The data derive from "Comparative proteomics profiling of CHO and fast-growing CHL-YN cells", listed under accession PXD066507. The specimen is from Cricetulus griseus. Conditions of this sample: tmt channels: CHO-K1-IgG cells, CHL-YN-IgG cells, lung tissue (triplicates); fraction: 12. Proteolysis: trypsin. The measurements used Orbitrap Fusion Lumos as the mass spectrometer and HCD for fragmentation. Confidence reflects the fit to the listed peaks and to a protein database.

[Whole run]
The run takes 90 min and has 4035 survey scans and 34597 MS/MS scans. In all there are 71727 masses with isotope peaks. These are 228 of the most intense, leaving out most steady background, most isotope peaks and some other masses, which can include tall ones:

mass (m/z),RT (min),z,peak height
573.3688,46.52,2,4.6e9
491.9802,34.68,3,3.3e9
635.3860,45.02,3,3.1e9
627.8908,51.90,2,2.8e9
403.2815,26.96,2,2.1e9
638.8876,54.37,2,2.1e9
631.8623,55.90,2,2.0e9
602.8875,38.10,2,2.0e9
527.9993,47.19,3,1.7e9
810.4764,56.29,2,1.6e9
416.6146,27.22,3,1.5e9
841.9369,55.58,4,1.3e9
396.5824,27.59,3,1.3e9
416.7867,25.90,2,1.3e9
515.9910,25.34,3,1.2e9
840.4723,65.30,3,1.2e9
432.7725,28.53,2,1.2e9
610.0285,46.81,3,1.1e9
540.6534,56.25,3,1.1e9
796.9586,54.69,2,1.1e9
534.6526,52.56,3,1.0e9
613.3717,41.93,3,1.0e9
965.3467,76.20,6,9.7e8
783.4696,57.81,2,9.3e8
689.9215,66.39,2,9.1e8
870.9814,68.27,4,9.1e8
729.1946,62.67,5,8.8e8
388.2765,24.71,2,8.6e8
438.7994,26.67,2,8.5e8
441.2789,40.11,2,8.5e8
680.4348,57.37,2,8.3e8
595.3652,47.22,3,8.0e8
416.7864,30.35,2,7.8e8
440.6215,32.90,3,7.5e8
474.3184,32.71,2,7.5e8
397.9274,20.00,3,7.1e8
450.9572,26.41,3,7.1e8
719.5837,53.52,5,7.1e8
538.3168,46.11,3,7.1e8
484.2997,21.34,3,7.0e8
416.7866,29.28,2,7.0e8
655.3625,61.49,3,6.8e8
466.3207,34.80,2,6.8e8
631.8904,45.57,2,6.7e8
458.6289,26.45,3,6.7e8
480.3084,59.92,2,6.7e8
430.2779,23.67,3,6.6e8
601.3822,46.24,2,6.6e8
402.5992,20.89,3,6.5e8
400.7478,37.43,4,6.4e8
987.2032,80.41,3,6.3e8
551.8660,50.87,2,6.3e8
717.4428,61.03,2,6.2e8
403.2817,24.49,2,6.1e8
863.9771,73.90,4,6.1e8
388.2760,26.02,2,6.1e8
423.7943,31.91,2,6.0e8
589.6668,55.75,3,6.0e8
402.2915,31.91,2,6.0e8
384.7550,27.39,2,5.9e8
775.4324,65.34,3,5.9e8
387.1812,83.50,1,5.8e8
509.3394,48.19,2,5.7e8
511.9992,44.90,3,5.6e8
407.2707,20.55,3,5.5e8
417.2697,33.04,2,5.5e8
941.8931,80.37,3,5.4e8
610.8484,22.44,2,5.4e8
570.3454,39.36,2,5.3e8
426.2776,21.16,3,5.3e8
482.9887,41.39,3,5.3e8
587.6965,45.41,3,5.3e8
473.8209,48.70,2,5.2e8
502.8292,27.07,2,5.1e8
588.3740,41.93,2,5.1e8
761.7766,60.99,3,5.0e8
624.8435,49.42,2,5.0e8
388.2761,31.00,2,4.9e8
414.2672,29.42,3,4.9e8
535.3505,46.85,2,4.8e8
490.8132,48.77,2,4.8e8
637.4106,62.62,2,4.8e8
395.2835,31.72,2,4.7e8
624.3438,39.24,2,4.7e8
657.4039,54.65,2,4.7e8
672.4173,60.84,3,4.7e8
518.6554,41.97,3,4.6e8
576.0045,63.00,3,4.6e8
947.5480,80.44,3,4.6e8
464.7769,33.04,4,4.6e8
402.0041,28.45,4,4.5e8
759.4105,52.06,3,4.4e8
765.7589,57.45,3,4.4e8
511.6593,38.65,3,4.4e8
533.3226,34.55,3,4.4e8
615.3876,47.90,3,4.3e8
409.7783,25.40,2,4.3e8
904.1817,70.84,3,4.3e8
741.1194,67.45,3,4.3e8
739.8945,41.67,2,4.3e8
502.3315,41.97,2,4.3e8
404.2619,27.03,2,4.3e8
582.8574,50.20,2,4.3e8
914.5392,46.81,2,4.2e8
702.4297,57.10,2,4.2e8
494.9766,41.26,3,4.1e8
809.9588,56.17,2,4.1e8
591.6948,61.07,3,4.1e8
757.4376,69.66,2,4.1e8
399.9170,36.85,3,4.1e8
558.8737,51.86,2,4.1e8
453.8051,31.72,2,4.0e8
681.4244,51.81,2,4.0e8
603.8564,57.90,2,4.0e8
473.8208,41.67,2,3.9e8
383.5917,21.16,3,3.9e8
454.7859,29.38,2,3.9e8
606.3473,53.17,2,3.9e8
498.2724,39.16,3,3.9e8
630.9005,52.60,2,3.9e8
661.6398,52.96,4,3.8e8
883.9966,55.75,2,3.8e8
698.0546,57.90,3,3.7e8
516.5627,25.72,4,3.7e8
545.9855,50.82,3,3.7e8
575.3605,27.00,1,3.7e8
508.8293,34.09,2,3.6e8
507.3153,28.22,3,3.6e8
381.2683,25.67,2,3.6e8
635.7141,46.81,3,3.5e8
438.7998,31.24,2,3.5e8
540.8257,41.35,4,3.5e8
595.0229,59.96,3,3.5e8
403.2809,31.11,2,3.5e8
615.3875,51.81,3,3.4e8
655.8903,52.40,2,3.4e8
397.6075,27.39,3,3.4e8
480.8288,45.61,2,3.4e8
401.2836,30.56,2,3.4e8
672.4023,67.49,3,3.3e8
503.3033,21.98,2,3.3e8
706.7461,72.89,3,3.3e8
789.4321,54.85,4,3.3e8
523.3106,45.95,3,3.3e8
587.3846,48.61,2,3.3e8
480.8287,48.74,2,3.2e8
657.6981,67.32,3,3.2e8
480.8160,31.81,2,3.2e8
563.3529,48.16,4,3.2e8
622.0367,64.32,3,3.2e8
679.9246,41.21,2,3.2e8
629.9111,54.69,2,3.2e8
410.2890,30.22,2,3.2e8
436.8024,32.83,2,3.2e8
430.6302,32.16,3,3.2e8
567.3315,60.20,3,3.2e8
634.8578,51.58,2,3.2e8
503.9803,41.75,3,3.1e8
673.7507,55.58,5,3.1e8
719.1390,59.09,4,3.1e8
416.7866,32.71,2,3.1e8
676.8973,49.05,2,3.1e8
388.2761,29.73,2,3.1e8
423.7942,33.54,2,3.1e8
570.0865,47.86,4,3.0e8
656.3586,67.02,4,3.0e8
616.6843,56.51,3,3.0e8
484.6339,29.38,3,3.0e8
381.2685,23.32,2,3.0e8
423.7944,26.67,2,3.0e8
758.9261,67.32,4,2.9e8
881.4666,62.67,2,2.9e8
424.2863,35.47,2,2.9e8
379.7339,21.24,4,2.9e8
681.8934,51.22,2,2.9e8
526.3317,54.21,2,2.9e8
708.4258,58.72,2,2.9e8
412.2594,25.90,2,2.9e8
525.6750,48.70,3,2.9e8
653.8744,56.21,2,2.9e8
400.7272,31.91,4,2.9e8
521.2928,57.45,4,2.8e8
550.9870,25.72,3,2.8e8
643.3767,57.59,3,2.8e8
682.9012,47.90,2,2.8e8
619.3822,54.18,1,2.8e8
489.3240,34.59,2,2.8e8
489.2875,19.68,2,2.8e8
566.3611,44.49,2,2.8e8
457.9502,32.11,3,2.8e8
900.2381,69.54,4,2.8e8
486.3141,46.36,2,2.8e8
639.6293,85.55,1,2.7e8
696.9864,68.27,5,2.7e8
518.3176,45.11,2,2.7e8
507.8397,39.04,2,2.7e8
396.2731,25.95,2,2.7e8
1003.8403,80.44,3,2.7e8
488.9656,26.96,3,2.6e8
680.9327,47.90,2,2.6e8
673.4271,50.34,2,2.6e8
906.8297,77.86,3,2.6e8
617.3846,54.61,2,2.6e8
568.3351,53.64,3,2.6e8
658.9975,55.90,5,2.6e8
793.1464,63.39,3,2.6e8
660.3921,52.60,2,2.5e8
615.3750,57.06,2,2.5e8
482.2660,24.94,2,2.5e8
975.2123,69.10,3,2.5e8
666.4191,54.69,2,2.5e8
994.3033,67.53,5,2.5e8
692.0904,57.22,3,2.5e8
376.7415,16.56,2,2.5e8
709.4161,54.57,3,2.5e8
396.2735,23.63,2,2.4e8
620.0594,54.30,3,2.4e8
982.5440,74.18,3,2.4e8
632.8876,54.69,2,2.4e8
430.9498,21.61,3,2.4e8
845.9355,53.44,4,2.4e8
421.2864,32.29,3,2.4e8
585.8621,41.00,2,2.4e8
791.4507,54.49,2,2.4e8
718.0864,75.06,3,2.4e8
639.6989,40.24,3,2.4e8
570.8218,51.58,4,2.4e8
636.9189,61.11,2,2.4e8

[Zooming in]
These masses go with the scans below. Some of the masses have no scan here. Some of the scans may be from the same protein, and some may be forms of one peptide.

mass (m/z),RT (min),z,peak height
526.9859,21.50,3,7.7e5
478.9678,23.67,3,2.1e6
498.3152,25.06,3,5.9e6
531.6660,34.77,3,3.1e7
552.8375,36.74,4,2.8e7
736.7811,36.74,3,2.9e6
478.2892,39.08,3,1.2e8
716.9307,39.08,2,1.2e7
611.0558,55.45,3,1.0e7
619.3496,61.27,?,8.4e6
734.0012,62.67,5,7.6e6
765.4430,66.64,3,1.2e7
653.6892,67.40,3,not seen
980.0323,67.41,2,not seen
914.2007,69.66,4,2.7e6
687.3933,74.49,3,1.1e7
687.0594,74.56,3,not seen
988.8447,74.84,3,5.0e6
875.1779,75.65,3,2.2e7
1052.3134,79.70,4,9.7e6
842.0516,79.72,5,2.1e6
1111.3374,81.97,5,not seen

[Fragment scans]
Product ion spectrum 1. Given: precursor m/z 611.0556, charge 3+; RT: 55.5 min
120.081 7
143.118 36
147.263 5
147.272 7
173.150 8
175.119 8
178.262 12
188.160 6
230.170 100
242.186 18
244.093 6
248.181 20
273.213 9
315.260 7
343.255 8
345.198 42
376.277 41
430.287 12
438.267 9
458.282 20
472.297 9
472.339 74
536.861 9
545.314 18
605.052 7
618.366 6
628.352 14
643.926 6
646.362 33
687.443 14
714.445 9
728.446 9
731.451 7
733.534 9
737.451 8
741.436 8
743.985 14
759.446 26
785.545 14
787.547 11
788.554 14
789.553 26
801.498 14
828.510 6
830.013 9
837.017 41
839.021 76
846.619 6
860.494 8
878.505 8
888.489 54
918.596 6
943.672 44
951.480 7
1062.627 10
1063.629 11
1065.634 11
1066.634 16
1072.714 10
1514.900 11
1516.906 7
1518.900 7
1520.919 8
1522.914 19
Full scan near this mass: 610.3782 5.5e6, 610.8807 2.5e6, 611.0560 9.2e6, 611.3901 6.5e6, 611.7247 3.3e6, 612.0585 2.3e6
ID: (tmt)-DISTLEPLK(tmt)K(tmt)
Posterior probability: 0.50
Also possible: (tmt)-DLSTIEPLK(tmt)K(tmt) (0.50)
The sequence fits with Ile and with Leu.
From: Acidic leucine-rich nuclear phosphoprotein 32 family member (Anp32b, A0A8C2LFU1)
Labelled peaks for the first candidate:
120.081 7 unassigned
143.118 36 unassigned
147.263 5 unassigned
147.272 7 unassigned
173.150 8 unassigned
175.119 8 unassigned
178.262 12 unassigned
188.160 6 unassigned
230.170 100 intact tag
242.186 18 unassigned
244.093 6 unassigned
248.181 20 unassigned
273.213 9 unassigned
315.260 7 unassigned
343.255 8 unassigned
345.198 42 b1
376.277 41 y1
430.287 12 a2
438.267 9 unassigned
458.282 20 b2
472.297 9 unassigned
472.339 74 y4^2
536.861 9 y5^2
545.314 18 b3
605.052 7 precursor-H2O^3
618.366 6 a4
628.352 14 b4-H2O
643.926 6 y7^2
646.362 33 b4
687.443 14 y8^2
714.445 9 unassigned
728.446 9 b9^2
731.451 7 a5
733.534 9 y2
737.451 8 unassigned
741.436 8 b5-H2O
743.985 14 y9^2
759.446 26 b5
785.545 14 unassigned
787.547 11 unassigned
788.554 14 unassigned
789.553 26 unassigned
801.498 14 unassigned
828.510 6 unassigned
830.013 9 unassigned
837.017 41 unassigned
839.021 76 unassigned
846.619 6 y3
860.494 8 a6
878.505 8 unassigned
888.489 54 b6
918.596 6 unassigned
943.672 44 y4
951.480 7 unassigned
1062.627 10 unassigned
1063.629 11 unassigned
1065.634 11 unassigned
1066.634 16 unassigned
1072.714 10 y5
1514.900 11 unassigned
1516.906 7 unassigned
1518.900 7 unassigned
1520.919 8 unassigned
1522.914 19 unassigned

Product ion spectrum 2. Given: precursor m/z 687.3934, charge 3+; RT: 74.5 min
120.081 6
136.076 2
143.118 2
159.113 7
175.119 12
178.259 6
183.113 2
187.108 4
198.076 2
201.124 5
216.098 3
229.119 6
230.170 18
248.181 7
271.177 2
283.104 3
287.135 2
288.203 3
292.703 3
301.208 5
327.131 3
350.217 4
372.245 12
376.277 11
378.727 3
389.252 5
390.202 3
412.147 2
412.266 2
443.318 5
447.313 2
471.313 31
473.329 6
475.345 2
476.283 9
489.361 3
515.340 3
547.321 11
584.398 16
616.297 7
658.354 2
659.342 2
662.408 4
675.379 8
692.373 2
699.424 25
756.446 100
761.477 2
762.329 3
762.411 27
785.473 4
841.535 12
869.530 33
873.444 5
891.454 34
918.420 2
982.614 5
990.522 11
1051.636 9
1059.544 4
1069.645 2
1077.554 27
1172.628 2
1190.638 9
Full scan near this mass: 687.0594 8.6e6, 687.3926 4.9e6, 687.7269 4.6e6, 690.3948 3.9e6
ID: (tmt)-AAVLDGILSVESQASTIR with an M+1 precursor
Posterior probability: 0.99
Also possible: none
From: AT hook containing transcription factor 1 (Ahctf1, A0A8C2MCJ9)
Labelled peaks:
120.081 6 unassigned
136.076 2 unassigned
143.118 2 unassigned
159.113 7 int(SV-CO)
175.119 12 y1
178.259 6 unassigned
183.113 2 int(LS-H2O)
187.108 4 int(SV)
198.076 2 unassigned
201.124 5 int(LS)
216.098 3 int(SQ)
229.119 6 int(LD)
230.170 18 intact tag
248.181 7 unassigned
271.177 2 y2-NH3
283.104 3 unassigned
287.135 2 int(SQA)
288.203 3 y2
292.703 3 unassigned
301.208 5 b1
327.131 3 unassigned
350.217 4 unassigned
372.245 12 b2
376.277 11 unassigned
378.727 3 unassigned
389.252 5 y3
390.202 3 unassigned
412.147 2 unassigned
412.266 2 unassigned
443.318 5 a3
447.313 2 unassigned
471.313 31 b3
473.329 6 unassigned
475.345 2 unassigned
476.283 9 y4
489.361 3 unassigned
515.340 3 unassigned
547.321 11 y5
584.398 16 b4
616.297 7 unassigned
658.354 2 y6-NH3
659.342 2 unassigned
662.408 4 unassigned
675.379 8 y6
692.373 2 unassigned
699.424 25 b5
756.446 100 b6
761.477 2 unassigned
762.329 3 unassigned
762.411 27 y7
785.473 4 unassigned
841.535 12 a7
869.530 33 b7
873.444 5 y8-H2O
891.454 34 y8
918.420 2 unassigned
982.614 5 b8
990.522 11 y9
1051.636 9 b9-H2O
1059.544 4 y10-H2O
1069.645 2 b9
1077.554 27 y10
1172.628 2 y11-H2O
1190.638 9 y11

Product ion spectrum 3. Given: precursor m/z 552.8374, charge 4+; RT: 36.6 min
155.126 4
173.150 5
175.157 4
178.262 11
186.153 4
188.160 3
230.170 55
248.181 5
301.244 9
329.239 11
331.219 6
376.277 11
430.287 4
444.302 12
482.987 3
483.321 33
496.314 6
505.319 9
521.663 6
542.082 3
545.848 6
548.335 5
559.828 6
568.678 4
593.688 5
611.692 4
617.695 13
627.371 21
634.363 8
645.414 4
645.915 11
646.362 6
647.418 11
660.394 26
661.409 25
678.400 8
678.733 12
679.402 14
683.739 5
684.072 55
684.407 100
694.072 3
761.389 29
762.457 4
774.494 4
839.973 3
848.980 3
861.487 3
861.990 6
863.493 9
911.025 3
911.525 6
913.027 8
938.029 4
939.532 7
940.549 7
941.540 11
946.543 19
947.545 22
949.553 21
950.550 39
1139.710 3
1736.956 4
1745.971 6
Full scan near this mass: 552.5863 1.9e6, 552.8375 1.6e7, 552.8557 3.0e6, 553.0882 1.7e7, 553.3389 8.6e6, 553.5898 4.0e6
ID: (tmt)-VTSEDK(tmt)VK(tmt)EEK(tmt)
Posterior probability: 0.99
Also possible: none
From: Hsc70-interacting protein (St13, A0A8C2MK02)
Labelled peaks:
155.126 4 unassigned
173.150 5 unassigned
175.157 4 unassigned
178.262 11 unassigned
186.153 4 unassigned
188.160 3 unassigned
230.170 55 intact tag
248.181 5 unassigned
301.244 9 a1
329.239 11 b1
331.219 6 unassigned
376.277 11 y1
430.287 4 b2
444.302 12 unassigned
482.987 3 unassigned
483.321 33 y6^3
496.314 6 y4^2
505.319 9 y2
521.663 6 y7^3
542.082 3 unassigned
545.848 6 y5^2
548.335 5 precursor-H2O^4
559.828 6 b6^2
568.678 4 b9^3
593.688 5 y9^3
611.692 4 b10^3
617.695 13 unassigned
627.371 21 y10^3
634.363 8 y3
645.414 4 unassigned
645.915 11 unassigned
646.362 6 b4
647.418 11 unassigned
660.394 26 unassigned
661.409 25 unassigned
678.400 8 unassigned
678.733 12 unassigned
679.402 14 unassigned
683.739 5 unassigned
684.072 55 unassigned
684.407 100 unassigned
694.072 3 unassigned
761.389 29 b5
762.457 4 unassigned
774.494 4 unassigned
839.973 3 unassigned
848.980 3 unassigned
861.487 3 unassigned
861.990 6 unassigned
863.493 9 unassigned
911.025 3 unassigned
911.525 6 unassigned
913.027 8 unassigned
938.029 4 unassigned
939.532 7 unassigned
940.549 7 y10^2
941.540 11 unassigned
946.543 19 unassigned
947.545 22 unassigned
949.553 21 unassigned
950.550 39 unassigned
1139.710 3 unassigned
1736.956 4 unassigned
1745.971 6 unassigned

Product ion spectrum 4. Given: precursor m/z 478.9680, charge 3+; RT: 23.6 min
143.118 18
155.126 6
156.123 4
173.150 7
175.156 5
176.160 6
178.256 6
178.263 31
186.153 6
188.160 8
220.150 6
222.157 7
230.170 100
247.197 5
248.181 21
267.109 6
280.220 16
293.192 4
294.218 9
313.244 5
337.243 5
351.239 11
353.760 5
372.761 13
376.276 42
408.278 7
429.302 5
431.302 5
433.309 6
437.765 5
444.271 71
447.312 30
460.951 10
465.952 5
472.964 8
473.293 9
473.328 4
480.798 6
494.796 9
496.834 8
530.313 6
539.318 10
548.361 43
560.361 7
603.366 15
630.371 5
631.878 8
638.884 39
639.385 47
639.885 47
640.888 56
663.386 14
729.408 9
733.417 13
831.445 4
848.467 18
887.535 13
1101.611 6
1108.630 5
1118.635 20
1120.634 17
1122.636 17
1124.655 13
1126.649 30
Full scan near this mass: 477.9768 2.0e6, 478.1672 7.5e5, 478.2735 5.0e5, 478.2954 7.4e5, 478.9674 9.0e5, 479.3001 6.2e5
ID: (tmt)-K(tmt)NADTAK(tmt)
Posterior probability: 0.99
Also possible: none
From: Huntingtin-interacting protein 1-related protein (Hip1r, A0A8C2MJ00)
Labelled peaks:
143.118 18 unassigned
155.126 6 unassigned
156.123 4 unassigned
173.150 7 unassigned
175.156 5 unassigned
176.160 6 unassigned
178.256 6 unassigned
178.263 31 unassigned
186.153 6 unassigned
188.160 8 unassigned
220.150 6 unassigned
222.157 7 unassigned
230.170 100 intact tag
247.197 5 unassigned
248.181 21 unassigned
267.109 6 unassigned
280.220 16 unassigned
293.192 4 unassigned
294.218 9 b1^2
313.244 5 unassigned
337.243 5 unassigned
351.239 11 b2^2
353.760 5 unassigned
372.761 13 unassigned
376.276 42 y1
408.278 7 unassigned
429.302 5 y2-H2O
431.302 5 unassigned
433.309 6 unassigned
437.765 5 unassigned
444.271 71 b4^2
447.312 30 y2
460.951 10 unassigned
465.952 5 unassigned
472.964 8 precursor-H2O^3
473.293 9 precursor-NH3^3
473.328 4 unassigned
480.798 6 unassigned
494.796 9 b5^2
496.834 8 unassigned
530.313 6 b6^2
539.318 10 unassigned
548.361 43 y3
560.361 7 unassigned
603.366 15 unassigned
630.371 5 unassigned
631.878 8 unassigned
638.884 39 unassigned
639.385 47 unassigned
639.885 47 unassigned
640.888 56 unassigned
663.386 14 y4
729.408 9 unassigned
733.417 13 unassigned
831.445 4 y6-NH3
848.467 18 y6
887.535 13 b4
1101.611 6 unassigned
1108.630 5 unassigned
1118.635 20 unassigned
1120.634 17 unassigned
1122.636 17 unassigned
1124.655 13 unassigned
1126.649 30 unassigned

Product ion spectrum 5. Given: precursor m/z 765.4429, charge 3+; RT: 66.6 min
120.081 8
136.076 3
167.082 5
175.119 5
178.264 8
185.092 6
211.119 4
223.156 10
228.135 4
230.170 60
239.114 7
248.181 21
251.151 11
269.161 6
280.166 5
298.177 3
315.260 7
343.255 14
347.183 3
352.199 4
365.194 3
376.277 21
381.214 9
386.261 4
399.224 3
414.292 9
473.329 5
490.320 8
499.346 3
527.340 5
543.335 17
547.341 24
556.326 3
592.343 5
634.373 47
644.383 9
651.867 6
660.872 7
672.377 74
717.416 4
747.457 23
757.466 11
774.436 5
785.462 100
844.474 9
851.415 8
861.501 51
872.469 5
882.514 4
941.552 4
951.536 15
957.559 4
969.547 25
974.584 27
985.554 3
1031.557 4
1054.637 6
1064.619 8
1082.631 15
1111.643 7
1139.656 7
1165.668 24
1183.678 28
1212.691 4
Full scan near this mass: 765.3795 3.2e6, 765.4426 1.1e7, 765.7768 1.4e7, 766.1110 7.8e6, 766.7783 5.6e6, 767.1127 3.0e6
ID: (tmt)-LAEELPSLTHLNLSGNK(tmt)
Posterior probability: 0.99
Also possible: none
From: Acidic leucine-rich nuclear phosphoprotein 32 family member (Anp32b, A0A8C2LFU1)
Labelled peaks:
120.081 8 unassigned
136.076 3 unassigned
167.082 5 int(PS-H2O)
175.119 5 unassigned
178.264 8 unassigned
185.092 6 int(PS)
211.119 4 int(TH-CO)
223.156 10 int(HL-CO)
228.135 4 int(LN)
230.170 60 intact tag
239.114 7 int(TH)
248.181 21 unassigned
251.151 11 int(HL)
269.161 6 unassigned
280.166 5 int(LPS-H2O)
298.177 3 int(LPS)
315.260 7 a1
343.255 14 b1
347.183 3 unassigned
352.199 4 int(LTH)
365.194 3 int(HLN)
376.277 21 y1
381.214 9 unassigned
386.261 4 unassigned
399.224 3 int(PSLT)
414.292 9 b2
473.329 5 unassigned
490.320 8 y2
499.346 3 unassigned
527.340 5 unassigned
543.335 17 b3
547.341 24 y3
556.326 3 y8^2
592.343 5 unassigned
634.373 47 y4
644.383 9 a4
651.867 6 b10-H2O^2
660.872 7 b10^2
672.377 74 b4
717.416 4 b11^2
747.457 23 y5
757.466 11 a5
774.436 5 b12^2
785.462 100 b5
844.474 9 y6-NH3
851.415 8 unassigned
861.501 51 y6
872.469 5 unassigned
882.514 4 b6
941.552 4 a7
951.536 15 b7-H2O
957.559 4 y7-NH3
969.547 25 b7
974.584 27 y7
985.554 3 unassigned
1031.557 4 unassigned
1054.637 6 a8
1064.619 8 b8-H2O
1082.631 15 b8
1111.643 7 y8
1139.656 7 unassigned
1165.668 24 b9-H2O
1183.678 28 b9
1212.691 4 y9

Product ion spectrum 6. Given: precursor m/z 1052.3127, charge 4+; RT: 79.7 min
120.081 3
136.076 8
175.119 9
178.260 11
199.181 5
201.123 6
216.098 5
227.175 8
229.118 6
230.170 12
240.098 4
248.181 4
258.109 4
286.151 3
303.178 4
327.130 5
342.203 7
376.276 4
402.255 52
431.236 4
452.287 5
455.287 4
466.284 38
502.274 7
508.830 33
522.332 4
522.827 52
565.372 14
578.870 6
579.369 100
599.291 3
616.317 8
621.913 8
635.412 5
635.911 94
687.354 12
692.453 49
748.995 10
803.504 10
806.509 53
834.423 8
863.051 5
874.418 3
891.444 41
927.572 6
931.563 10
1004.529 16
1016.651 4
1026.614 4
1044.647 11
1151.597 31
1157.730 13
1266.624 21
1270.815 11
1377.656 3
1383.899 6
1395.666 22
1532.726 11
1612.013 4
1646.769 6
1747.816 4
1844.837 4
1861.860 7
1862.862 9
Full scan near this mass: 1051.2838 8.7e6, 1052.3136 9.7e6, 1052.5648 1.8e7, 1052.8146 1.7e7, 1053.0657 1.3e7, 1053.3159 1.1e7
ID: (tmt)-TK(tmt)DQILLLIDIEQSYINTNHEDFIGFANAQQR
Posterior probability: 0.99
Also possible: none
From: Dynamin-2 (Dnm2, A0A8C2M8V3)
Labelled peaks:
120.081 3 immonium F
136.076 8 immonium Y
175.119 9 y1
178.260 11 unassigned
199.181 5 int(IL-CO)
201.123 6 int(ID-CO)
216.098 5 int(QS)
227.175 8 int(IL)
229.118 6 int(ID)
230.170 12 intact tag
240.098 4 int(EQ-H2O)
248.181 4 unassigned
258.109 4 int(EQ)
286.151 3 y2-NH3
303.178 4 y2
327.130 5 unassigned
342.203 7 int(LID)
376.276 4 unassigned
402.255 52 b3^2
431.236 4 y3
452.287 5 unassigned
455.287 4 int(LLID)
466.284 38 b4^2
502.274 7 y4
508.830 33 unassigned
522.332 4 unassigned
522.827 52 b5^2
565.372 14 unassigned
578.870 6 unassigned
579.369 100 b6^2
599.291 3 y5-NH3
616.317 8 y5
621.913 8 unassigned
635.412 5 unassigned
635.911 94 b7^2
687.354 12 y6
692.453 49 b8^2
748.995 10 b9^2
803.504 10 b3
806.509 53 b10^2
834.423 8 y7
863.051 5 b11^2
874.418 3 y15^2
891.444 41 y8
927.572 6 b12^2
931.563 10 b4
1004.529 16 y9
1016.651 4 a5
1026.614 4 b14-NH3^2
1044.647 11 b5
1151.597 31 y10
1157.730 13 b6
1266.624 21 y11
1270.815 11 b7
1377.656 3 y12-H2O
1383.899 6 b8
1395.666 22 y12
1532.726 11 y13
1612.013 4 b10
1646.769 6 y14
1747.816 4 y15
1844.837 4 y16-NH3
1861.860 7 y16
1862.862 9 y16+i

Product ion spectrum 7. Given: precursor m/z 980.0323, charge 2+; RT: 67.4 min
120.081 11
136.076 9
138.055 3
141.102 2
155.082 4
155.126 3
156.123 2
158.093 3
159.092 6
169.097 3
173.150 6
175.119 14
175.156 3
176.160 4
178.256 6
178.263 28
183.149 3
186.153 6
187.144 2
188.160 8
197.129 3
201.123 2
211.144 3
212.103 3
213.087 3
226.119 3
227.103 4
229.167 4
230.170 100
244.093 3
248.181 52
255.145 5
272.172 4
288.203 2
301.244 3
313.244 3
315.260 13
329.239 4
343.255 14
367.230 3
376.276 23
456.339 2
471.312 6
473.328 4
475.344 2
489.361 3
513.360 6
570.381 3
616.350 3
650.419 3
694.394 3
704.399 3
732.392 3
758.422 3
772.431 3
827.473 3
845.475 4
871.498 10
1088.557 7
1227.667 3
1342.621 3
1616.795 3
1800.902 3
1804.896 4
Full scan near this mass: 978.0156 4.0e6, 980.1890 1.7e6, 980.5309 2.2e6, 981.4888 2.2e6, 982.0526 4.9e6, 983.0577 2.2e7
ID: (tmt)-IQC(cam)TLQDVGSALATPR
Posterior probability: 0.99
Also possible: none
From: Corrinoid adenosyltransferase MMAB (Mmab, G3HI80)
Labelled peaks:
120.081 11 unassigned
136.076 9 unassigned
138.055 3 unassigned
141.102 2 unassigned
155.082 4 unassigned
155.126 3 unassigned
156.123 2 unassigned
158.093 3 y1-NH3
159.092 6 unassigned
169.097 3 unassigned
173.150 6 unassigned
175.119 14 y1
175.156 3 unassigned
176.160 4 unassigned
178.256 6 unassigned
178.263 28 unassigned
183.149 3 unassigned
186.153 6 unassigned
187.144 2 unassigned
188.160 8 unassigned
197.129 3 unassigned
201.123 2 unassigned
211.144 3 unassigned
212.103 3 unassigned
213.087 3 unassigned
226.119 3 unassigned
227.103 4 unassigned
229.167 4 unassigned
230.170 100 intact tag
244.093 3 unassigned
248.181 52 unassigned
255.145 5 y2-NH3
272.172 4 y2
288.203 2 unassigned
301.244 3 unassigned
313.244 3 unassigned
315.260 13 a1
329.239 4 unassigned
343.255 14 b1
367.230 3 unassigned
376.276 23 unassigned
456.339 2 unassigned
471.312 6 b2
473.328 4 unassigned
475.344 2 unassigned
489.361 3 unassigned
513.360 6 unassigned
570.381 3 unassigned
616.350 3 unassigned
650.419 3 unassigned
694.394 3 unassigned
704.399 3 a4
732.392 3 b4
758.422 3 unassigned
772.431 3 y8
827.473 3 b5-H2O
845.475 4 b5
871.498 10 y9
1088.557 7 b7
1227.667 3 y12
1342.621 3 unassigned
1616.795 3 y15
1800.902 3 unassigned
1804.896 4 unassigned

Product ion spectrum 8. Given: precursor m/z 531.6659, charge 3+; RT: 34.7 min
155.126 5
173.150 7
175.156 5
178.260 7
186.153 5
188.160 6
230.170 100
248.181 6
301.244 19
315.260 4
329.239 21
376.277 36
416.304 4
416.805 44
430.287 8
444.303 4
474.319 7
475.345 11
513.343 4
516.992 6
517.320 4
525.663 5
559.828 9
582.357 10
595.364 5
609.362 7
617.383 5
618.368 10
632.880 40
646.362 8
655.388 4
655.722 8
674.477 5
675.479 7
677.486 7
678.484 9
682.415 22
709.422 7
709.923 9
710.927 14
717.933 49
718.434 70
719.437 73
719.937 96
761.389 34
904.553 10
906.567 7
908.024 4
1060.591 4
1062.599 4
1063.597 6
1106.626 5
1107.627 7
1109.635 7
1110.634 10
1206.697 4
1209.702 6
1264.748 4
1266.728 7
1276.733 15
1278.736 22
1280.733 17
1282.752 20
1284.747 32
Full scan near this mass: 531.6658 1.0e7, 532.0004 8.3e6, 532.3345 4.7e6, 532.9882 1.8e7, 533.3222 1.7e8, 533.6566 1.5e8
Against scan 3, this peptide measures about 615.34 Da lighter. Recurring here: scan 3's b1, b2, b4, b5, b6^2 and y1. Moved by the same mass, divided by the ion's charge: scan 3's y10^2 to 632.880 (y7^2 here).
ID: (tmt)-VTSEDK(tmt)VK(tmt)
Posterior probability: 0.99
Also possible: none
From: Hsc70-interacting protein (St13, A0A8C2MK02)
Labelled peaks:
155.126 5 unassigned
173.150 7 unassigned
175.156 5 unassigned
178.260 7 unassigned
186.153 5 unassigned
188.160 6 unassigned
230.170 100 intact tag
248.181 6 unassigned
301.244 19 a1
315.260 4 unassigned
329.239 21 b1
376.277 36 y1
416.304 4 unassigned
416.805 44 y3^2
430.287 8 b2
444.303 4 unassigned
474.319 7 y4^2
475.345 11 y2
513.343 4 unassigned
516.992 6 unassigned
517.320 4 b3
525.663 5 precursor-H2O^3
559.828 9 b6^2
582.357 10 y6^2
595.364 5 unassigned
609.362 7 b7^2
617.383 5 unassigned
618.368 10 a4
632.880 40 y7^2
646.362 8 b4
655.388 4 unassigned
655.722 8 unassigned
674.477 5 unassigned
675.479 7 unassigned
677.486 7 unassigned
678.484 9 unassigned
682.415 22 unassigned
709.422 7 unassigned
709.923 9 unassigned
710.927 14 unassigned
717.933 49 unassigned
718.434 70 unassigned
719.437 73 unassigned
719.937 96 unassigned
761.389 34 b5
904.553 10 unassigned
906.567 7 unassigned
908.024 4 unassigned
1060.591 4 unassigned
1062.599 4 unassigned
1063.597 6 unassigned
1106.626 5 unassigned
1107.627 7 unassigned
1109.635 7 unassigned
1110.634 10 unassigned
1206.697 4 unassigned
1209.702 6 unassigned
1264.748 4 y7
1266.728 7 unassigned
1276.733 15 unassigned
1278.736 22 unassigned
1280.733 17 unassigned
1282.752 20 unassigned
1284.747 32 unassigned

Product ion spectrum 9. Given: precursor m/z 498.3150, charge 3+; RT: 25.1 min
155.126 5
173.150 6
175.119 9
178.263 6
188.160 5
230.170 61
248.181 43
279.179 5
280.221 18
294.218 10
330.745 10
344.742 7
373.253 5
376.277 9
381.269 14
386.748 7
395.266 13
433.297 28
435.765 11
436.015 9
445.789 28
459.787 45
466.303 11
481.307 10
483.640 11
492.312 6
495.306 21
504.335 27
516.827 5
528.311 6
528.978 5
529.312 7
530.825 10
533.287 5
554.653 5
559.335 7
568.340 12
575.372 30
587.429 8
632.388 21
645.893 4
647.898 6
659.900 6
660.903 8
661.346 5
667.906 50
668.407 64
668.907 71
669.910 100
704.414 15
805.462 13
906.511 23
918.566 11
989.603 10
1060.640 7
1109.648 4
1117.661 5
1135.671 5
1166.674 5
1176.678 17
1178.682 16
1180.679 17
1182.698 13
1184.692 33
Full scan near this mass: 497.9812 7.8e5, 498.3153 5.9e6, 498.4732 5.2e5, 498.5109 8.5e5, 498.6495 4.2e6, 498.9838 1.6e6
ID: (tmt)-K(tmt)TTEAAGK(tmt)
Posterior probability: 0.99
Also possible: none
From: AT hook containing transcription factor 1 (Ahctf1, A0A8C2MCJ9)
Labelled peaks:
155.126 5 unassigned
173.150 6 unassigned
175.119 9 unassigned
178.263 6 unassigned
188.160 5 unassigned
230.170 61 intact tag
248.181 43 unassigned
279.179 5 unassigned
280.221 18 unassigned
294.218 10 b1^2
330.745 10 unassigned
344.742 7 b2^2
373.253 5 unassigned
376.277 9 y1
381.269 14 unassigned
386.748 7 b3-NH3^2
395.266 13 b3^2
433.297 28 y2
435.765 11 unassigned
436.015 9 unassigned
445.789 28 unassigned
459.787 45 b4^2
466.303 11 unassigned
481.307 10 unassigned
483.640 11 unassigned
492.312 6 precursor-H2O^3
495.306 21 b5^2
504.335 27 y3
516.827 5 unassigned
528.311 6 unassigned
528.978 5 unassigned
529.312 7 unassigned
530.825 10 b6^2
533.287 5 unassigned
554.653 5 unassigned
559.335 7 b7^2
568.340 12 unassigned
575.372 30 y4
587.429 8 b1
632.388 21 unassigned
645.893 4 unassigned
647.898 6 unassigned
659.900 6 unassigned
660.903 8 unassigned
661.346 5 unassigned
667.906 50 unassigned
668.407 64 unassigned
668.907 71 unassigned
669.910 100 unassigned
704.414 15 y5
805.462 13 y6
906.511 23 y7
918.566 11 b4
989.603 10 b5
1060.640 7 b6
1109.648 4 unassigned
1117.661 5 b7
1135.671 5 unassigned
1166.674 5 unassigned
1176.678 17 unassigned
1178.682 16 unassigned
1180.679 17 unassigned
1182.698 13 unassigned
1184.692 33 unassigned

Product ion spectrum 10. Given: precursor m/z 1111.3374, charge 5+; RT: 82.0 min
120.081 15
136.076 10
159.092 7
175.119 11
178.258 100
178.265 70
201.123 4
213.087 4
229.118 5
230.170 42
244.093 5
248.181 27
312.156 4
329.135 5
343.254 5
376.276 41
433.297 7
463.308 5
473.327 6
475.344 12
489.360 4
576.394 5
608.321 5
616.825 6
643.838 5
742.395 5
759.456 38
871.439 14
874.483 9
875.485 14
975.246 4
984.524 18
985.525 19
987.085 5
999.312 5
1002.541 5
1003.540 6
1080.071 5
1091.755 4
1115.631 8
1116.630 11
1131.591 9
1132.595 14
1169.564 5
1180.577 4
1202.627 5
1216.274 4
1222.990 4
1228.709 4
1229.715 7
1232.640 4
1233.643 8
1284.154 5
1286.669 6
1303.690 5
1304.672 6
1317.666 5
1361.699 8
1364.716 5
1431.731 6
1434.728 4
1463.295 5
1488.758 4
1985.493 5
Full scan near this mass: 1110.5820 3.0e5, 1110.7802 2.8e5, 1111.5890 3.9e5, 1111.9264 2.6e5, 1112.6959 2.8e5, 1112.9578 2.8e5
ID: unknown
Some peaks fit a peptide that may have been co-isolated: (tmt)-TTYFEIFTAGAGTGEVEVIIQDPTGQK(tmt), 3+, precursor 1110.92. Ions: y1 376.276, b4 742.395, y5 759.456, b5 871.439, y6 874.483, b6 984.524, y7 1002.541, y8 1115.631, b7 1131.591, y9 1228.709, b8 1232.640, b11 1431.731, b12 1488.758

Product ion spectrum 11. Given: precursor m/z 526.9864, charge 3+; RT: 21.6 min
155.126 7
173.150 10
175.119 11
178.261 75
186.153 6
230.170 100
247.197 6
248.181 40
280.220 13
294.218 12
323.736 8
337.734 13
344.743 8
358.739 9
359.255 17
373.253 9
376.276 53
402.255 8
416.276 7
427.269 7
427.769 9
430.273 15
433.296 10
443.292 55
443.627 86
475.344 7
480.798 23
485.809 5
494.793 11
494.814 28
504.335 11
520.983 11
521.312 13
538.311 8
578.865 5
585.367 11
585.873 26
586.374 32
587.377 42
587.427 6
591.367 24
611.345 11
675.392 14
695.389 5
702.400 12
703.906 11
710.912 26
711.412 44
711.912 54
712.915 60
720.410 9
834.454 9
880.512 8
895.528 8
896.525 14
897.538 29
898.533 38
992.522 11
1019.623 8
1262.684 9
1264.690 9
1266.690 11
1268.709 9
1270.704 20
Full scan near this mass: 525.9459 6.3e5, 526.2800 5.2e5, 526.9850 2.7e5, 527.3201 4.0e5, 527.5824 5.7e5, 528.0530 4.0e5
ID: (tmt)-K(tmt)SANESQK(tmt)
Posterior probability: 0.99
Also possible: none
From: AT hook containing transcription factor 1 (Ahctf1, A0A8C2MCJ9)
Labelled peaks:
155.126 7 unassigned
173.150 10 unassigned
175.119 11 unassigned
178.261 75 unassigned
186.153 6 unassigned
230.170 100 intact tag
247.197 6 unassigned
248.181 40 unassigned
280.220 13 unassigned
294.218 12 b1^2
323.736 8 unassigned
337.734 13 b2^2
344.743 8 unassigned
358.739 9 unassigned
359.255 17 unassigned
373.253 9 b3^2
376.276 53 y1
402.255 8 unassigned
416.276 7 unassigned
427.269 7 unassigned
427.769 9 unassigned
430.273 15 b4^2
433.296 10 unassigned
443.292 55 unassigned
443.627 86 unassigned
475.344 7 unassigned
480.798 23 unassigned
485.809 5 unassigned
494.793 11 b5^2
494.814 28 unassigned
504.335 11 y2
520.983 11 precursor-H2O^3
521.312 13 precursor-NH3^3
538.311 8 b6^2
578.865 5 unassigned
585.367 11 unassigned
585.873 26 unassigned
586.374 32 unassigned
587.377 42 unassigned
587.427 6 b1
591.367 24 y3
611.345 11 unassigned
675.392 14 unassigned
695.389 5 unassigned
702.400 12 y4-H2O
703.906 11 unassigned
710.912 26 unassigned
711.412 44 unassigned
711.912 54 unassigned
712.915 60 unassigned
720.410 9 y4
834.454 9 y5
880.512 8 unassigned
895.528 8 unassigned
896.525 14 unassigned
897.538 29 unassigned
898.533 38 unassigned
992.522 11 y7
1019.623 8 unassigned
1262.684 9 unassigned
1264.690 9 unassigned
1266.690 11 unassigned
1268.709 9 unassigned
1270.704 20 unassigned

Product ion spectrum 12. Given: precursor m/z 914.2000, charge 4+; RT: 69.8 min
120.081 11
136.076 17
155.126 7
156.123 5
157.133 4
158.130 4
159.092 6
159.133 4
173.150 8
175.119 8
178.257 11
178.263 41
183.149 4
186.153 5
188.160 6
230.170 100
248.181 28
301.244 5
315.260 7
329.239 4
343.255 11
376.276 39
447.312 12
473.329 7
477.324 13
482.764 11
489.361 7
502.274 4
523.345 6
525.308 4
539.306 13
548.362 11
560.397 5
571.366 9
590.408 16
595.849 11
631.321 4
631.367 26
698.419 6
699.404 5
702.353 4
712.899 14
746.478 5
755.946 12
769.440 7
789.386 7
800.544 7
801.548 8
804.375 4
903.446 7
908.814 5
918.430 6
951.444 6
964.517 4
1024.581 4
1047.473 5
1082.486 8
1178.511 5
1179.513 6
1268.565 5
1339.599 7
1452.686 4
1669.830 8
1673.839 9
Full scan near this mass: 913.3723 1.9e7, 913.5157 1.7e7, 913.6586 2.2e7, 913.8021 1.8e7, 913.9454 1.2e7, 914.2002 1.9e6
ID: (tmt)-AFIHHELLAYLYSSADQSSLMEESAEQAQR
Posterior probability: 0.99
Also possible: none
From: Dynamin-2 (Dnm2, A0A8C2M8V3)
Labelled peaks:
120.081 11 immonium F
136.076 17 immonium Y
155.126 7 unassigned
156.123 5 unassigned
157.133 4 unassigned
158.130 4 unassigned
159.092 6 unassigned
159.133 4 unassigned
173.150 8 unassigned
175.119 8 y1
178.257 11 unassigned
178.263 41 unassigned
183.149 4 unassigned
186.153 5 unassigned
188.160 6 unassigned
230.170 100 intact tag
248.181 28 unassigned
301.244 5 unassigned
315.260 7 unassigned
329.239 4 unassigned
343.255 11 unassigned
376.276 39 unassigned
447.312 12 unassigned
473.329 7 unassigned
477.324 13 unassigned
482.764 11 b6^2
489.361 7 unassigned
502.274 4 y4
523.345 6 unassigned
525.308 4 unassigned
539.306 13 b7^2
548.362 11 unassigned
560.397 5 unassigned
571.366 9 unassigned
590.408 16 unassigned
595.849 11 b8^2
631.321 4 y5
631.367 26 b9^2
698.419 6 b4
699.404 5 unassigned
702.353 4 y6
712.899 14 b10^2
746.478 5 unassigned
755.946 12 unassigned
769.440 7 b11^2
789.386 7 y7
800.544 7 unassigned
801.548 8 unassigned
804.375 4 unassigned
903.446 7 unassigned
908.814 5 unassigned
918.430 6 y8
951.444 6 unassigned
964.517 4 b6
1024.581 4 unassigned
1047.473 5 y9
1082.486 8 unassigned
1178.511 5 y10
1179.513 6 y10+i
1268.565 5 unassigned
1339.599 7 unassigned
1452.686 4 unassigned
1669.830 8 unassigned
1673.839 9 unassigned

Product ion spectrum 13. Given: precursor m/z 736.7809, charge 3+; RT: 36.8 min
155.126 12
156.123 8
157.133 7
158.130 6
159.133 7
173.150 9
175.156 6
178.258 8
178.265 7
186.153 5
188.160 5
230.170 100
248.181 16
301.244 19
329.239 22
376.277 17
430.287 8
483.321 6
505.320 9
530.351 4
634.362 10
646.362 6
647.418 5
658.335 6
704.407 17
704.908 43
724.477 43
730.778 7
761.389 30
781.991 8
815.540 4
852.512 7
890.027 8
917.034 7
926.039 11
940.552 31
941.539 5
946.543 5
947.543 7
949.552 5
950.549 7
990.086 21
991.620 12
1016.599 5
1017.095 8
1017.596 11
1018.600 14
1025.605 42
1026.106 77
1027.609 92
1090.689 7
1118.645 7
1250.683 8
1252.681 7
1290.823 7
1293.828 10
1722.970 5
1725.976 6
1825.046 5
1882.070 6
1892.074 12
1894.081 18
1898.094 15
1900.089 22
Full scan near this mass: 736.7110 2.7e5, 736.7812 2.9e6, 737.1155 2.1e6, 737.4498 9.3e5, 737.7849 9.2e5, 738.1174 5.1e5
The same neutral mass as scan 3, at another charge and at about the same time. Shared peaks include scan 3's b1, b2, b4, b5, y1, y2, y3 and y10^2.
ID: (tmt)-VTSEDK(tmt)VK(tmt)EEK(tmt)
Posterior probability: 0.99
Also possible: none
From: Hsc70-interacting protein (St13, A0A8C2MK02)
Labelled peaks:
155.126 12 unassigned
156.123 8 unassigned
157.133 7 unassigned
158.130 6 unassigned
159.133 7 unassigned
173.150 9 unassigned
175.156 6 unassigned
178.258 8 unassigned
178.265 7 unassigned
186.153 5 unassigned
188.160 5 unassigned
230.170 100 intact tag
248.181 16 unassigned
301.244 19 a1
329.239 22 b1
376.277 17 y1
430.287 8 b2
483.321 6 unassigned
505.320 9 y2
530.351 4 unassigned
634.362 10 y3
646.362 6 b4
647.418 5 unassigned
658.335 6 unassigned
704.407 17 unassigned
704.908 43 unassigned
724.477 43 y6^2
730.778 7 precursor-H2O^3
761.389 30 b5
781.991 8 y7^2
815.540 4 unassigned
852.512 7 b9^2
890.027 8 y9^2
917.034 7 b10^2
926.039 11 unassigned
940.552 31 y10^2
941.539 5 unassigned
946.543 5 unassigned
947.543 7 unassigned
949.552 5 unassigned
950.549 7 unassigned
990.086 21 unassigned
991.620 12 y4
1016.599 5 unassigned
1017.095 8 unassigned
1017.596 11 unassigned
1018.600 14 unassigned
1025.605 42 unassigned
1026.106 77 unassigned
1027.609 92 unassigned
1090.689 7 y5
1118.645 7 b6
1250.683 8 unassigned
1252.681 7 unassigned
1290.823 7 unassigned
1293.828 10 unassigned
1722.970 5 unassigned
1725.976 6 unassigned
1825.046 5 unassigned
1882.070 6 unassigned
1892.074 12 unassigned
1894.081 18 unassigned
1898.094 15 unassigned
1900.089 22 unassigned

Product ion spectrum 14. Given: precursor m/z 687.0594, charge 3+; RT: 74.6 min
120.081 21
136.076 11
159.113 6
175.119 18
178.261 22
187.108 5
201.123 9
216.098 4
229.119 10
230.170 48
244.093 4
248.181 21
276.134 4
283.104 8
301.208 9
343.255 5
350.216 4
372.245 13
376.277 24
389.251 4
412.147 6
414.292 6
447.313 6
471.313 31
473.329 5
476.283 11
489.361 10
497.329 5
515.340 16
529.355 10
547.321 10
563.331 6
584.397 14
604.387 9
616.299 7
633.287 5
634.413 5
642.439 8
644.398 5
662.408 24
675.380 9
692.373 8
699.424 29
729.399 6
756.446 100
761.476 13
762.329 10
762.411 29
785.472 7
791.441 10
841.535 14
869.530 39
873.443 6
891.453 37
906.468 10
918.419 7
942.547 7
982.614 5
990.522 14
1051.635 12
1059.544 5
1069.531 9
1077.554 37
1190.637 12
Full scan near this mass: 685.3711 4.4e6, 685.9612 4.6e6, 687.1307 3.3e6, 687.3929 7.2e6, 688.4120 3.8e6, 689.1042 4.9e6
ID: (tmt)-AAVLDGILSVESQASTIR
Posterior probability: 0.99
Also possible: none
From: AT hook containing transcription factor 1 (Ahctf1, A0A8C2MCJ9)
Labelled peaks:
120.081 21 unassigned
136.076 11 unassigned
159.113 6 int(SV-CO)
175.119 18 y1
178.261 22 unassigned
187.108 5 int(SV)
201.123 9 int(LS)
216.098 4 int(SQ)
229.119 10 int(LD)
230.170 48 intact tag
244.093 4 unassigned
248.181 21 unassigned
276.134 4 unassigned
283.104 8 unassigned
301.208 9 b1
343.255 5 unassigned
350.216 4 unassigned
372.245 13 b2
376.277 24 unassigned
389.251 4 y3
412.147 6 unassigned
414.292 6 unassigned
447.313 6 unassigned
471.313 31 b3
473.329 5 unassigned
476.283 11 y4
489.361 10 unassigned
497.329 5 unassigned
515.340 16 unassigned
529.355 10 unassigned
547.321 10 y5
563.331 6 unassigned
584.397 14 b4
604.387 9 unassigned
616.299 7 unassigned
633.287 5 unassigned
634.413 5 unassigned
642.439 8 unassigned
644.398 5 unassigned
662.408 24 unassigned
675.380 9 y6
692.373 8 unassigned
699.424 29 b5
729.399 6 unassigned
756.446 100 b6
761.476 13 unassigned
762.329 10 unassigned
762.411 29 y7
785.472 7 unassigned
791.441 10 unassigned
841.535 14 a7
869.530 39 b7
873.443 6 y8-H2O
891.453 37 y8
906.468 10 unassigned
918.419 7 unassigned
942.547 7 unassigned
982.614 5 b8
990.522 14 y9
1051.635 12 b9-H2O
1059.544 5 y10-H2O
1069.531 9 unassigned
1077.554 37 y10
1190.637 12 y11

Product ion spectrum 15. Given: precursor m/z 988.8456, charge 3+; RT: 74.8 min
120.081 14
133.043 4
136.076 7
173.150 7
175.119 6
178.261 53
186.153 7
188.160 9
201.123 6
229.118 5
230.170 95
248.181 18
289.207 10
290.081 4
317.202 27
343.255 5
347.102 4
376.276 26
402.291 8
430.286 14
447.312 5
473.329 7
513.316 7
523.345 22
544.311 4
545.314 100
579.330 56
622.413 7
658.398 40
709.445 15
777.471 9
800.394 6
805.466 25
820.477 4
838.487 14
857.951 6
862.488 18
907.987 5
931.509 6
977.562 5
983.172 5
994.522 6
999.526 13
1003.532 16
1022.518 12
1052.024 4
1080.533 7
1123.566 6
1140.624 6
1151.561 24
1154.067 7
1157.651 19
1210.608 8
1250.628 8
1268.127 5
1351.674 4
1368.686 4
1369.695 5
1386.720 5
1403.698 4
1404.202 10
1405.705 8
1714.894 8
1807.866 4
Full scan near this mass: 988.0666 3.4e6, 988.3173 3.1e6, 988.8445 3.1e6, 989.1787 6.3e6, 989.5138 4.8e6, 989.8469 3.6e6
ID: (tmt)-SLDLFGC(cam)EVTNLNDYRESVFK(tmt)
Posterior probability: 0.99
Also possible: none
From: Acidic leucine-rich nuclear phosphoprotein 32 family member (Anp32b, A0A8C2LFU1)
Labelled peaks:
120.081 14 immonium F
133.043 4 immonium C(cam)
136.076 7 immonium Y
173.150 7 unassigned
175.119 6 unassigned
178.261 53 unassigned
186.153 7 unassigned
188.160 9 unassigned
201.123 6 int(VT)
229.118 5 int(LD)
230.170 95 intact tag
248.181 18 unassigned
289.207 10 a1
290.081 4 int(C(cam)E)
317.202 27 b1
343.255 5 unassigned
347.102 4 int(GC(cam)E)
376.276 26 y1
402.291 8 a2
430.286 14 b2
447.312 5 unassigned
473.329 7 unassigned
513.316 7 unassigned
523.345 22 y2
544.311 4 unassigned
545.314 100 b3
579.330 56 y7^2
622.413 7 y3
658.398 40 b4
709.445 15 y4
777.471 9 a5
800.394 6 unassigned
805.466 25 b5
820.477 4 y5-H2O
838.487 14 y5
857.951 6 y12^2
862.488 18 b6
907.987 5 unassigned
931.509 6 unassigned
977.562 5 y6-NH3
983.172 5 precursor-NH3^3
994.522 6 a7
999.526 13 unassigned
1003.532 16 unassigned
1022.518 12 b7
1052.024 4 y15^2
1080.533 7 y16^2
1123.566 6 a8
1140.624 6 y7-NH3
1151.561 24 b8
1154.067 7 y17^2
1157.651 19 y7
1210.608 8 y18^2
1250.628 8 b9
1268.127 5 y19^2
1351.674 4 b10
1368.686 4 unassigned
1369.695 5 y9-NH3
1386.720 5 y9
1403.698 4 unassigned
1404.202 10 unassigned
1405.705 8 unassigned
1714.894 8 y12
1807.866 4 b14

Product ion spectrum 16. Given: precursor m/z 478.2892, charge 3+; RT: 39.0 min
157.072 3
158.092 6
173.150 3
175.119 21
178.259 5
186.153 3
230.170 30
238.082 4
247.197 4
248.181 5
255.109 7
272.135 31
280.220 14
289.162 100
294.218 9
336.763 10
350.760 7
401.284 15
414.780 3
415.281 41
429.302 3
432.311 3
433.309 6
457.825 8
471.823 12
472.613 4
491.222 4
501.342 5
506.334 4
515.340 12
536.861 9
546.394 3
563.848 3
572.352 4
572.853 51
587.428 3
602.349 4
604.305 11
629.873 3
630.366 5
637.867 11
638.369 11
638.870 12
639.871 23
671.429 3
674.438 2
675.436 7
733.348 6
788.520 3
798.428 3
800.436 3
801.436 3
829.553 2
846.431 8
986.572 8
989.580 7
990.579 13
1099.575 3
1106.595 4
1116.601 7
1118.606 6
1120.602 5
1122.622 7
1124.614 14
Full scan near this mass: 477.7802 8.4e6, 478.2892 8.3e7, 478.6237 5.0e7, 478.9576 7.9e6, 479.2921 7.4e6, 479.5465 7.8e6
ID: (tmt)-K(tmt)LELSDNR
Posterior probability: 0.99
Also possible: none
From: Acidic leucine-rich nuclear phosphoprotein 32 family member (Anp32b, A0A8C2LFU1)
Labelled peaks:
157.072 3 unassigned
158.092 6 y1-NH3
173.150 3 unassigned
175.119 21 y1
178.259 5 unassigned
186.153 3 unassigned
230.170 30 intact tag
238.082 4 unassigned
247.197 4 unassigned
248.181 5 unassigned
255.109 7 unassigned
272.135 31 y2-NH3
280.220 14 unassigned
289.162 100 y2
294.218 9 b1^2
336.763 10 unassigned
350.760 7 b2^2
401.284 15 unassigned
414.780 3 unassigned
415.281 41 b3^2
429.302 3 unassigned
432.311 3 unassigned
433.309 6 unassigned
457.825 8 unassigned
471.823 12 b4^2
472.613 4 precursor-NH3^3
491.222 4 y4
501.342 5 unassigned
506.334 4 b5-H2O^2
515.340 12 b5^2
536.861 9 unassigned
546.394 3 unassigned
563.848 3 b6-H2O^2
572.352 4 unassigned
572.853 51 b6^2
587.428 3 b1
602.349 4 unassigned
604.305 11 y5
629.873 3 b7^2
630.366 5 unassigned
637.867 11 unassigned
638.369 11 unassigned
638.870 12 unassigned
639.871 23 unassigned
671.429 3 unassigned
674.438 2 unassigned
675.436 7 unassigned
733.348 6 y6
788.520 3 unassigned
798.428 3 unassigned
800.436 3 unassigned
801.436 3 unassigned
829.553 2 b3
846.431 8 y7
986.572 8 unassigned
989.580 7 unassigned
990.579 13 unassigned
1099.575 3 unassigned
1106.595 4 unassigned
1116.601 7 unassigned
1118.606 6 unassigned
1120.602 5 unassigned
1122.622 7 unassigned
1124.614 14 unassigned

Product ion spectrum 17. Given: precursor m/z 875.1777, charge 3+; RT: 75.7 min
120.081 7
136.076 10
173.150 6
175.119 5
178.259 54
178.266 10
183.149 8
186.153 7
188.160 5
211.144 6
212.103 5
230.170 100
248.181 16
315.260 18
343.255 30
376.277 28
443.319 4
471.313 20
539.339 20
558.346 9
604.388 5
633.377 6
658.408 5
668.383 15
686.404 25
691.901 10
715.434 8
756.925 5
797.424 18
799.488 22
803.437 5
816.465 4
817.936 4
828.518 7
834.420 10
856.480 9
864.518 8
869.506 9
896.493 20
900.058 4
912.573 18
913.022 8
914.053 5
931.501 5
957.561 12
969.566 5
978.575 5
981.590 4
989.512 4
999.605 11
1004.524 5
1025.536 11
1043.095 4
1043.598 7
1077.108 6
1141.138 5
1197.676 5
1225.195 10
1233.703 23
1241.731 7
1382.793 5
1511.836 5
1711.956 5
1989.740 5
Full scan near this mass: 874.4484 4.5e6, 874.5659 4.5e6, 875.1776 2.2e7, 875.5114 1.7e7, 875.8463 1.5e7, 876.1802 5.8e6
ID: (tmt)-LQSQLLSLEK(tmt)EVEEYK(tmt)
Posterior probability: 0.65
Also possible: (tmt)-LQSQLLSIEK(tmt)EVEEYK(tmt) (0.30)
The sequence fits with Ile and with Leu.
From: Dynamin-2 (Dnm2, A0A8C2M8V3)
Labelled peaks for the first candidate:
120.081 7 unassigned
136.076 10 immonium Y
173.150 6 unassigned
175.119 5 unassigned
178.259 54 unassigned
178.266 10 unassigned
183.149 8 unassigned
186.153 7 unassigned
188.160 5 unassigned
211.144 6 unassigned
212.103 5 unassigned
230.170 100 intact tag
248.181 16 unassigned
315.260 18 a1
343.255 30 b1
376.277 28 y1
443.319 4 a2
471.313 20 b2
539.339 20 y2
558.346 9 b3
604.388 5 unassigned
633.377 6 unassigned
658.408 5 a4
668.383 15 y3
686.404 25 b4
691.901 10 y7^2
715.434 8 unassigned
756.925 5 unassigned
797.424 18 y4
799.488 22 b5
803.437 5 unassigned
816.465 4 unassigned
817.936 4 unassigned
828.518 7 unassigned
834.420 10 unassigned
856.480 9 y10^2
864.518 8 b11^2
869.506 9 precursor-NH3^3
896.493 20 y5
900.058 4 unassigned
912.573 18 b6
913.022 8 y11^2
914.053 5 b12^2
931.501 5 unassigned
957.561 12 unassigned
969.566 5 y12^2
978.575 5 b13^2
981.590 4 b7-H2O
989.512 4 unassigned
999.605 11 b7
1004.524 5 unassigned
1025.536 11 y6
1043.095 4 b14^2
1043.598 7 b14^2+i
1077.108 6 y14^2
1141.138 5 y15^2
1197.676 5 unassigned
1225.195 10 unassigned
1233.703 23 unassigned
1241.731 7 b9
1382.793 5 y7
1511.836 5 y8
1711.956 5 y10
1989.740 5 unassigned

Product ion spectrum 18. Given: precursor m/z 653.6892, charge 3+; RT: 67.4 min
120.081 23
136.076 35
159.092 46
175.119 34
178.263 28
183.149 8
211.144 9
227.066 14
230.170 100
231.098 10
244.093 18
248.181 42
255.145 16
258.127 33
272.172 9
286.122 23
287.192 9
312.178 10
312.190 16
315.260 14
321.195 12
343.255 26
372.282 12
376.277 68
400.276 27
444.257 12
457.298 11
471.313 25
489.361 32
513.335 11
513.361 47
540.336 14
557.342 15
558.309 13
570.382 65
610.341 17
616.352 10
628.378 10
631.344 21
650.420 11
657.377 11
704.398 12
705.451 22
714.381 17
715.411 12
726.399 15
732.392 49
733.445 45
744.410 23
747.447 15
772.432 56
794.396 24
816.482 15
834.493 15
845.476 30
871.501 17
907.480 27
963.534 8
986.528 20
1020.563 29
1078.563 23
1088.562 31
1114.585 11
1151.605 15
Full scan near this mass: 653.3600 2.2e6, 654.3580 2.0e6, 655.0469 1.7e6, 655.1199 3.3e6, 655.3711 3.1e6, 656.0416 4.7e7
Same neutral mass as scan 7, in a different charge state and at about the same time. Shared peaks include that scan's b2, b4, b5, b7, y1, y2, y8 and y9.
ID: (tmt)-IQC(cam)TLQDVGSALATPR
Posterior probability: 0.99
Also possible: none
From: Corrinoid adenosyltransferase MMAB (Mmab, G3HI80)
Labelled peaks:
120.081 23 unassigned
136.076 35 unassigned
159.092 46 unassigned
175.119 34 y1
178.263 28 unassigned
183.149 8 unassigned
211.144 9 unassigned
227.066 14 unassigned
230.170 100 intact tag
231.098 10 unassigned
244.093 18 unassigned
248.181 42 unassigned
255.145 16 y2-NH3
258.127 33 unassigned
272.172 9 y2
286.122 23 unassigned
287.192 9 unassigned
312.178 10 unassigned
312.190 16 unassigned
315.260 14 a1
321.195 12 unassigned
343.255 26 b1
372.282 12 unassigned
376.277 68 unassigned
400.276 27 unassigned
444.257 12 y4
457.298 11 unassigned
471.313 25 b2
489.361 32 unassigned
513.335 11 unassigned
513.361 47 unassigned
540.336 14 unassigned
557.342 15 y5
558.309 13 unassigned
570.382 65 unassigned
610.341 17 unassigned
616.352 10 unassigned
628.378 10 y6
631.344 21 b3
650.420 11 unassigned
657.377 11 unassigned
704.398 12 a4
705.451 22 unassigned
714.381 17 b4-H2O
715.411 12 y7
726.399 15 unassigned
732.392 49 b4
733.445 45 unassigned
744.410 23 unassigned
747.447 15 unassigned
772.432 56 y8
794.396 24 unassigned
816.482 15 unassigned
834.493 15 unassigned
845.476 30 b5
871.501 17 y9
907.480 27 unassigned
963.534 8 unassigned
986.528 20 y10
1020.563 29 unassigned
1078.563 23 unassigned
1088.562 31 b7
1114.585 11 y11
1151.605 15 unassigned

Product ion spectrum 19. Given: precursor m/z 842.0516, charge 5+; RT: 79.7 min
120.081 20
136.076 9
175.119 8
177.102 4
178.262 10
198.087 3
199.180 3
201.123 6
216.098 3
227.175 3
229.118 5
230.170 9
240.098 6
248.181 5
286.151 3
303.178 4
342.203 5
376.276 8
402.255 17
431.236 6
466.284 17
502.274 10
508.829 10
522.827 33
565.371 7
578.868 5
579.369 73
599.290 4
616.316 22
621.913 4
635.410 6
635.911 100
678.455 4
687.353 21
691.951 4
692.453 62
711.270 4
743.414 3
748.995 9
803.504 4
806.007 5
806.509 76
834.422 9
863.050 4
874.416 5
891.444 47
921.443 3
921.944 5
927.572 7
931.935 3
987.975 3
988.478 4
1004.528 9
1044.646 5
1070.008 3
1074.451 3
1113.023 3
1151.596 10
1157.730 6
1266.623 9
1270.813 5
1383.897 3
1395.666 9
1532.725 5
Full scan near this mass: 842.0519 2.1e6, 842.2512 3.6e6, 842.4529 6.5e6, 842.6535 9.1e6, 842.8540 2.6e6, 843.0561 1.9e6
Same neutral mass as scan 6, in a different charge state and at about the same time. Shared peaks include scan 6's y7, y8, y9, y10, y11, y12, y13 and y15^2.
ID: (tmt)-TK(tmt)DQILLLIDIEQSYINTNHEDFIGFANAQQR
Posterior probability: 0.99
Also possible: none
From: Dynamin-2 (Dnm2, A0A8C2M8V3)
Labelled peaks:
120.081 20 immonium F
136.076 9 immonium Y
175.119 8 y1
177.102 4 unassigned
178.262 10 unassigned
198.087 3 int(QS-H2O)
199.180 3 int(IL-CO)
201.123 6 int(ID-CO)
216.098 3 int(QS)
227.175 3 int(IL)
229.118 5 int(ID)
230.170 9 intact tag
240.098 6 unassigned
248.181 5 unassigned
286.151 3 y2-NH3
303.178 4 y2
342.203 5 int(LID)
376.276 8 unassigned
402.255 17 b3^2
431.236 6 y3
466.284 17 b4^2
502.274 10 y4
508.829 10 unassigned
522.827 33 b5^2
565.371 7 unassigned
578.868 5 unassigned
579.369 73 b6^2
599.290 4 y5-NH3
616.316 22 y5
621.913 4 unassigned
635.410 6 unassigned
635.911 100 b7^2
678.455 4 unassigned
687.353 21 y6
691.951 4 unassigned
692.453 62 b8^2
711.270 4 unassigned
743.414 3 unassigned
748.995 9 b9^2
803.504 4 b3
806.007 5 unassigned
806.509 76 b10^2
834.422 9 y7
863.050 4 b11^2
874.416 5 y15^2
891.444 47 y8
921.443 3 unassigned
921.944 5 unassigned
927.572 7 b12^2
931.935 3 unassigned
987.975 3 y17^2
988.478 4 y17^2+i
1004.528 9 y9
1044.646 5 b5
1070.008 3 unassigned
1074.451 3 unassigned
1113.023 3 y19^2
1151.596 10 y10
1157.730 6 b6
1266.623 9 y11
1270.813 5 b7
1383.897 3 b8
1395.666 9 y12
1532.725 5 y13

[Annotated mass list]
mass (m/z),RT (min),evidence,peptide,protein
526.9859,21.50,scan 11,(tmt)-K(tmt)SANESQK(tmt),Ahctf1
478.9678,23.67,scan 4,(tmt)-K(tmt)NADTAK(tmt),Hip1r
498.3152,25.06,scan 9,(tmt)-K(tmt)TTEAAGK(tmt),Ahctf1
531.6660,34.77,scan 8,(tmt)-VTSEDK(tmt)VK(tmt),St13
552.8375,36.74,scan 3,(tmt)-VTSEDK(tmt)VK(tmt)EEK(tmt),St13
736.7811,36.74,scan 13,(tmt)-VTSEDK(tmt)VK(tmt)EEK(tmt),St13
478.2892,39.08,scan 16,(tmt)-K(tmt)LELSDNR,Anp32b
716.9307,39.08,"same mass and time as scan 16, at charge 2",(tmt)-K(tmt)LELSDNR,Anp32b
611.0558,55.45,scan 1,(tmt)-DISTLEPLK(tmt)K(tmt) (I or L uncertain),Anp32b
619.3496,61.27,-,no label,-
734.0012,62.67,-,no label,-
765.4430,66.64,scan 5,(tmt)-LAEELPSLTHLNLSGNK(tmt),Anp32b
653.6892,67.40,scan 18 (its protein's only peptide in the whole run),(tmt)-IQC(cam)TLQDVGSALATPR,Mmab (rests on one peptide)
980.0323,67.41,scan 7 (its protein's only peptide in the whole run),(tmt)-IQC(cam)TLQDVGSALATPR,Mmab (rests on one peptide)
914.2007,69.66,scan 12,(tmt)-AFIHHELLAYLYSSADQSSLMEESAEQAQR,Dnm2
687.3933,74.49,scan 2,(tmt)-AAVLDGILSVESQASTIR with an M+1 precursor,Ahctf1
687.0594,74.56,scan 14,(tmt)-AAVLDGILSVESQASTIR,Ahctf1
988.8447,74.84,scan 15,(tmt)-SLDLFGC(cam)EVTNLNDYRESVFK(tmt),Anp32b
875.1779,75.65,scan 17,(tmt)-LQSQLLSLEK(tmt)EVEEYK(tmt) (I or L uncertain),Dnm2
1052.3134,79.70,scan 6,(tmt)-TK(tmt)DQILLLIDIEQSYINTNHEDFIGFANAQQR,Dnm2
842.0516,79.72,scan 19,(tmt)-TK(tmt)DQILLLIDIEQSYINTNHEDFIGFANAQQR,Dnm2
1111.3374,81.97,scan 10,no label,-

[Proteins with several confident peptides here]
- Scans 1, 5, 15 and 16: 4 peptides of Acidic leucine-rich nuclear phosphoprotein 32 family member (Anp32b, A0A8C2LFU1). These scans cover residues 68-75, 83-99, 102-111 and 117-137 of its 272 residues.
- Scans 2, 9, 11 and 14: 3 peptides of AT hook containing transcription factor 1 (Ahctf1, A0A8C2MCJ9). These scans cover residues 1432-1449, 2027-2034 and 2212-2219 of its 2241 residues.
- Scans 3, 8 and 13: 2 peptides of Hsc70-interacting protein (St13, A0A8C2MK02). These scans cover residues 49-59 of its 368 residues.
- Scans 6, 12, 17 and 19: 3 peptides of Dynamin-2 (Dnm2, A0A8C2M8V3). These scans cover residues 300-315, 471-502 and 689-718 of its 870 residues.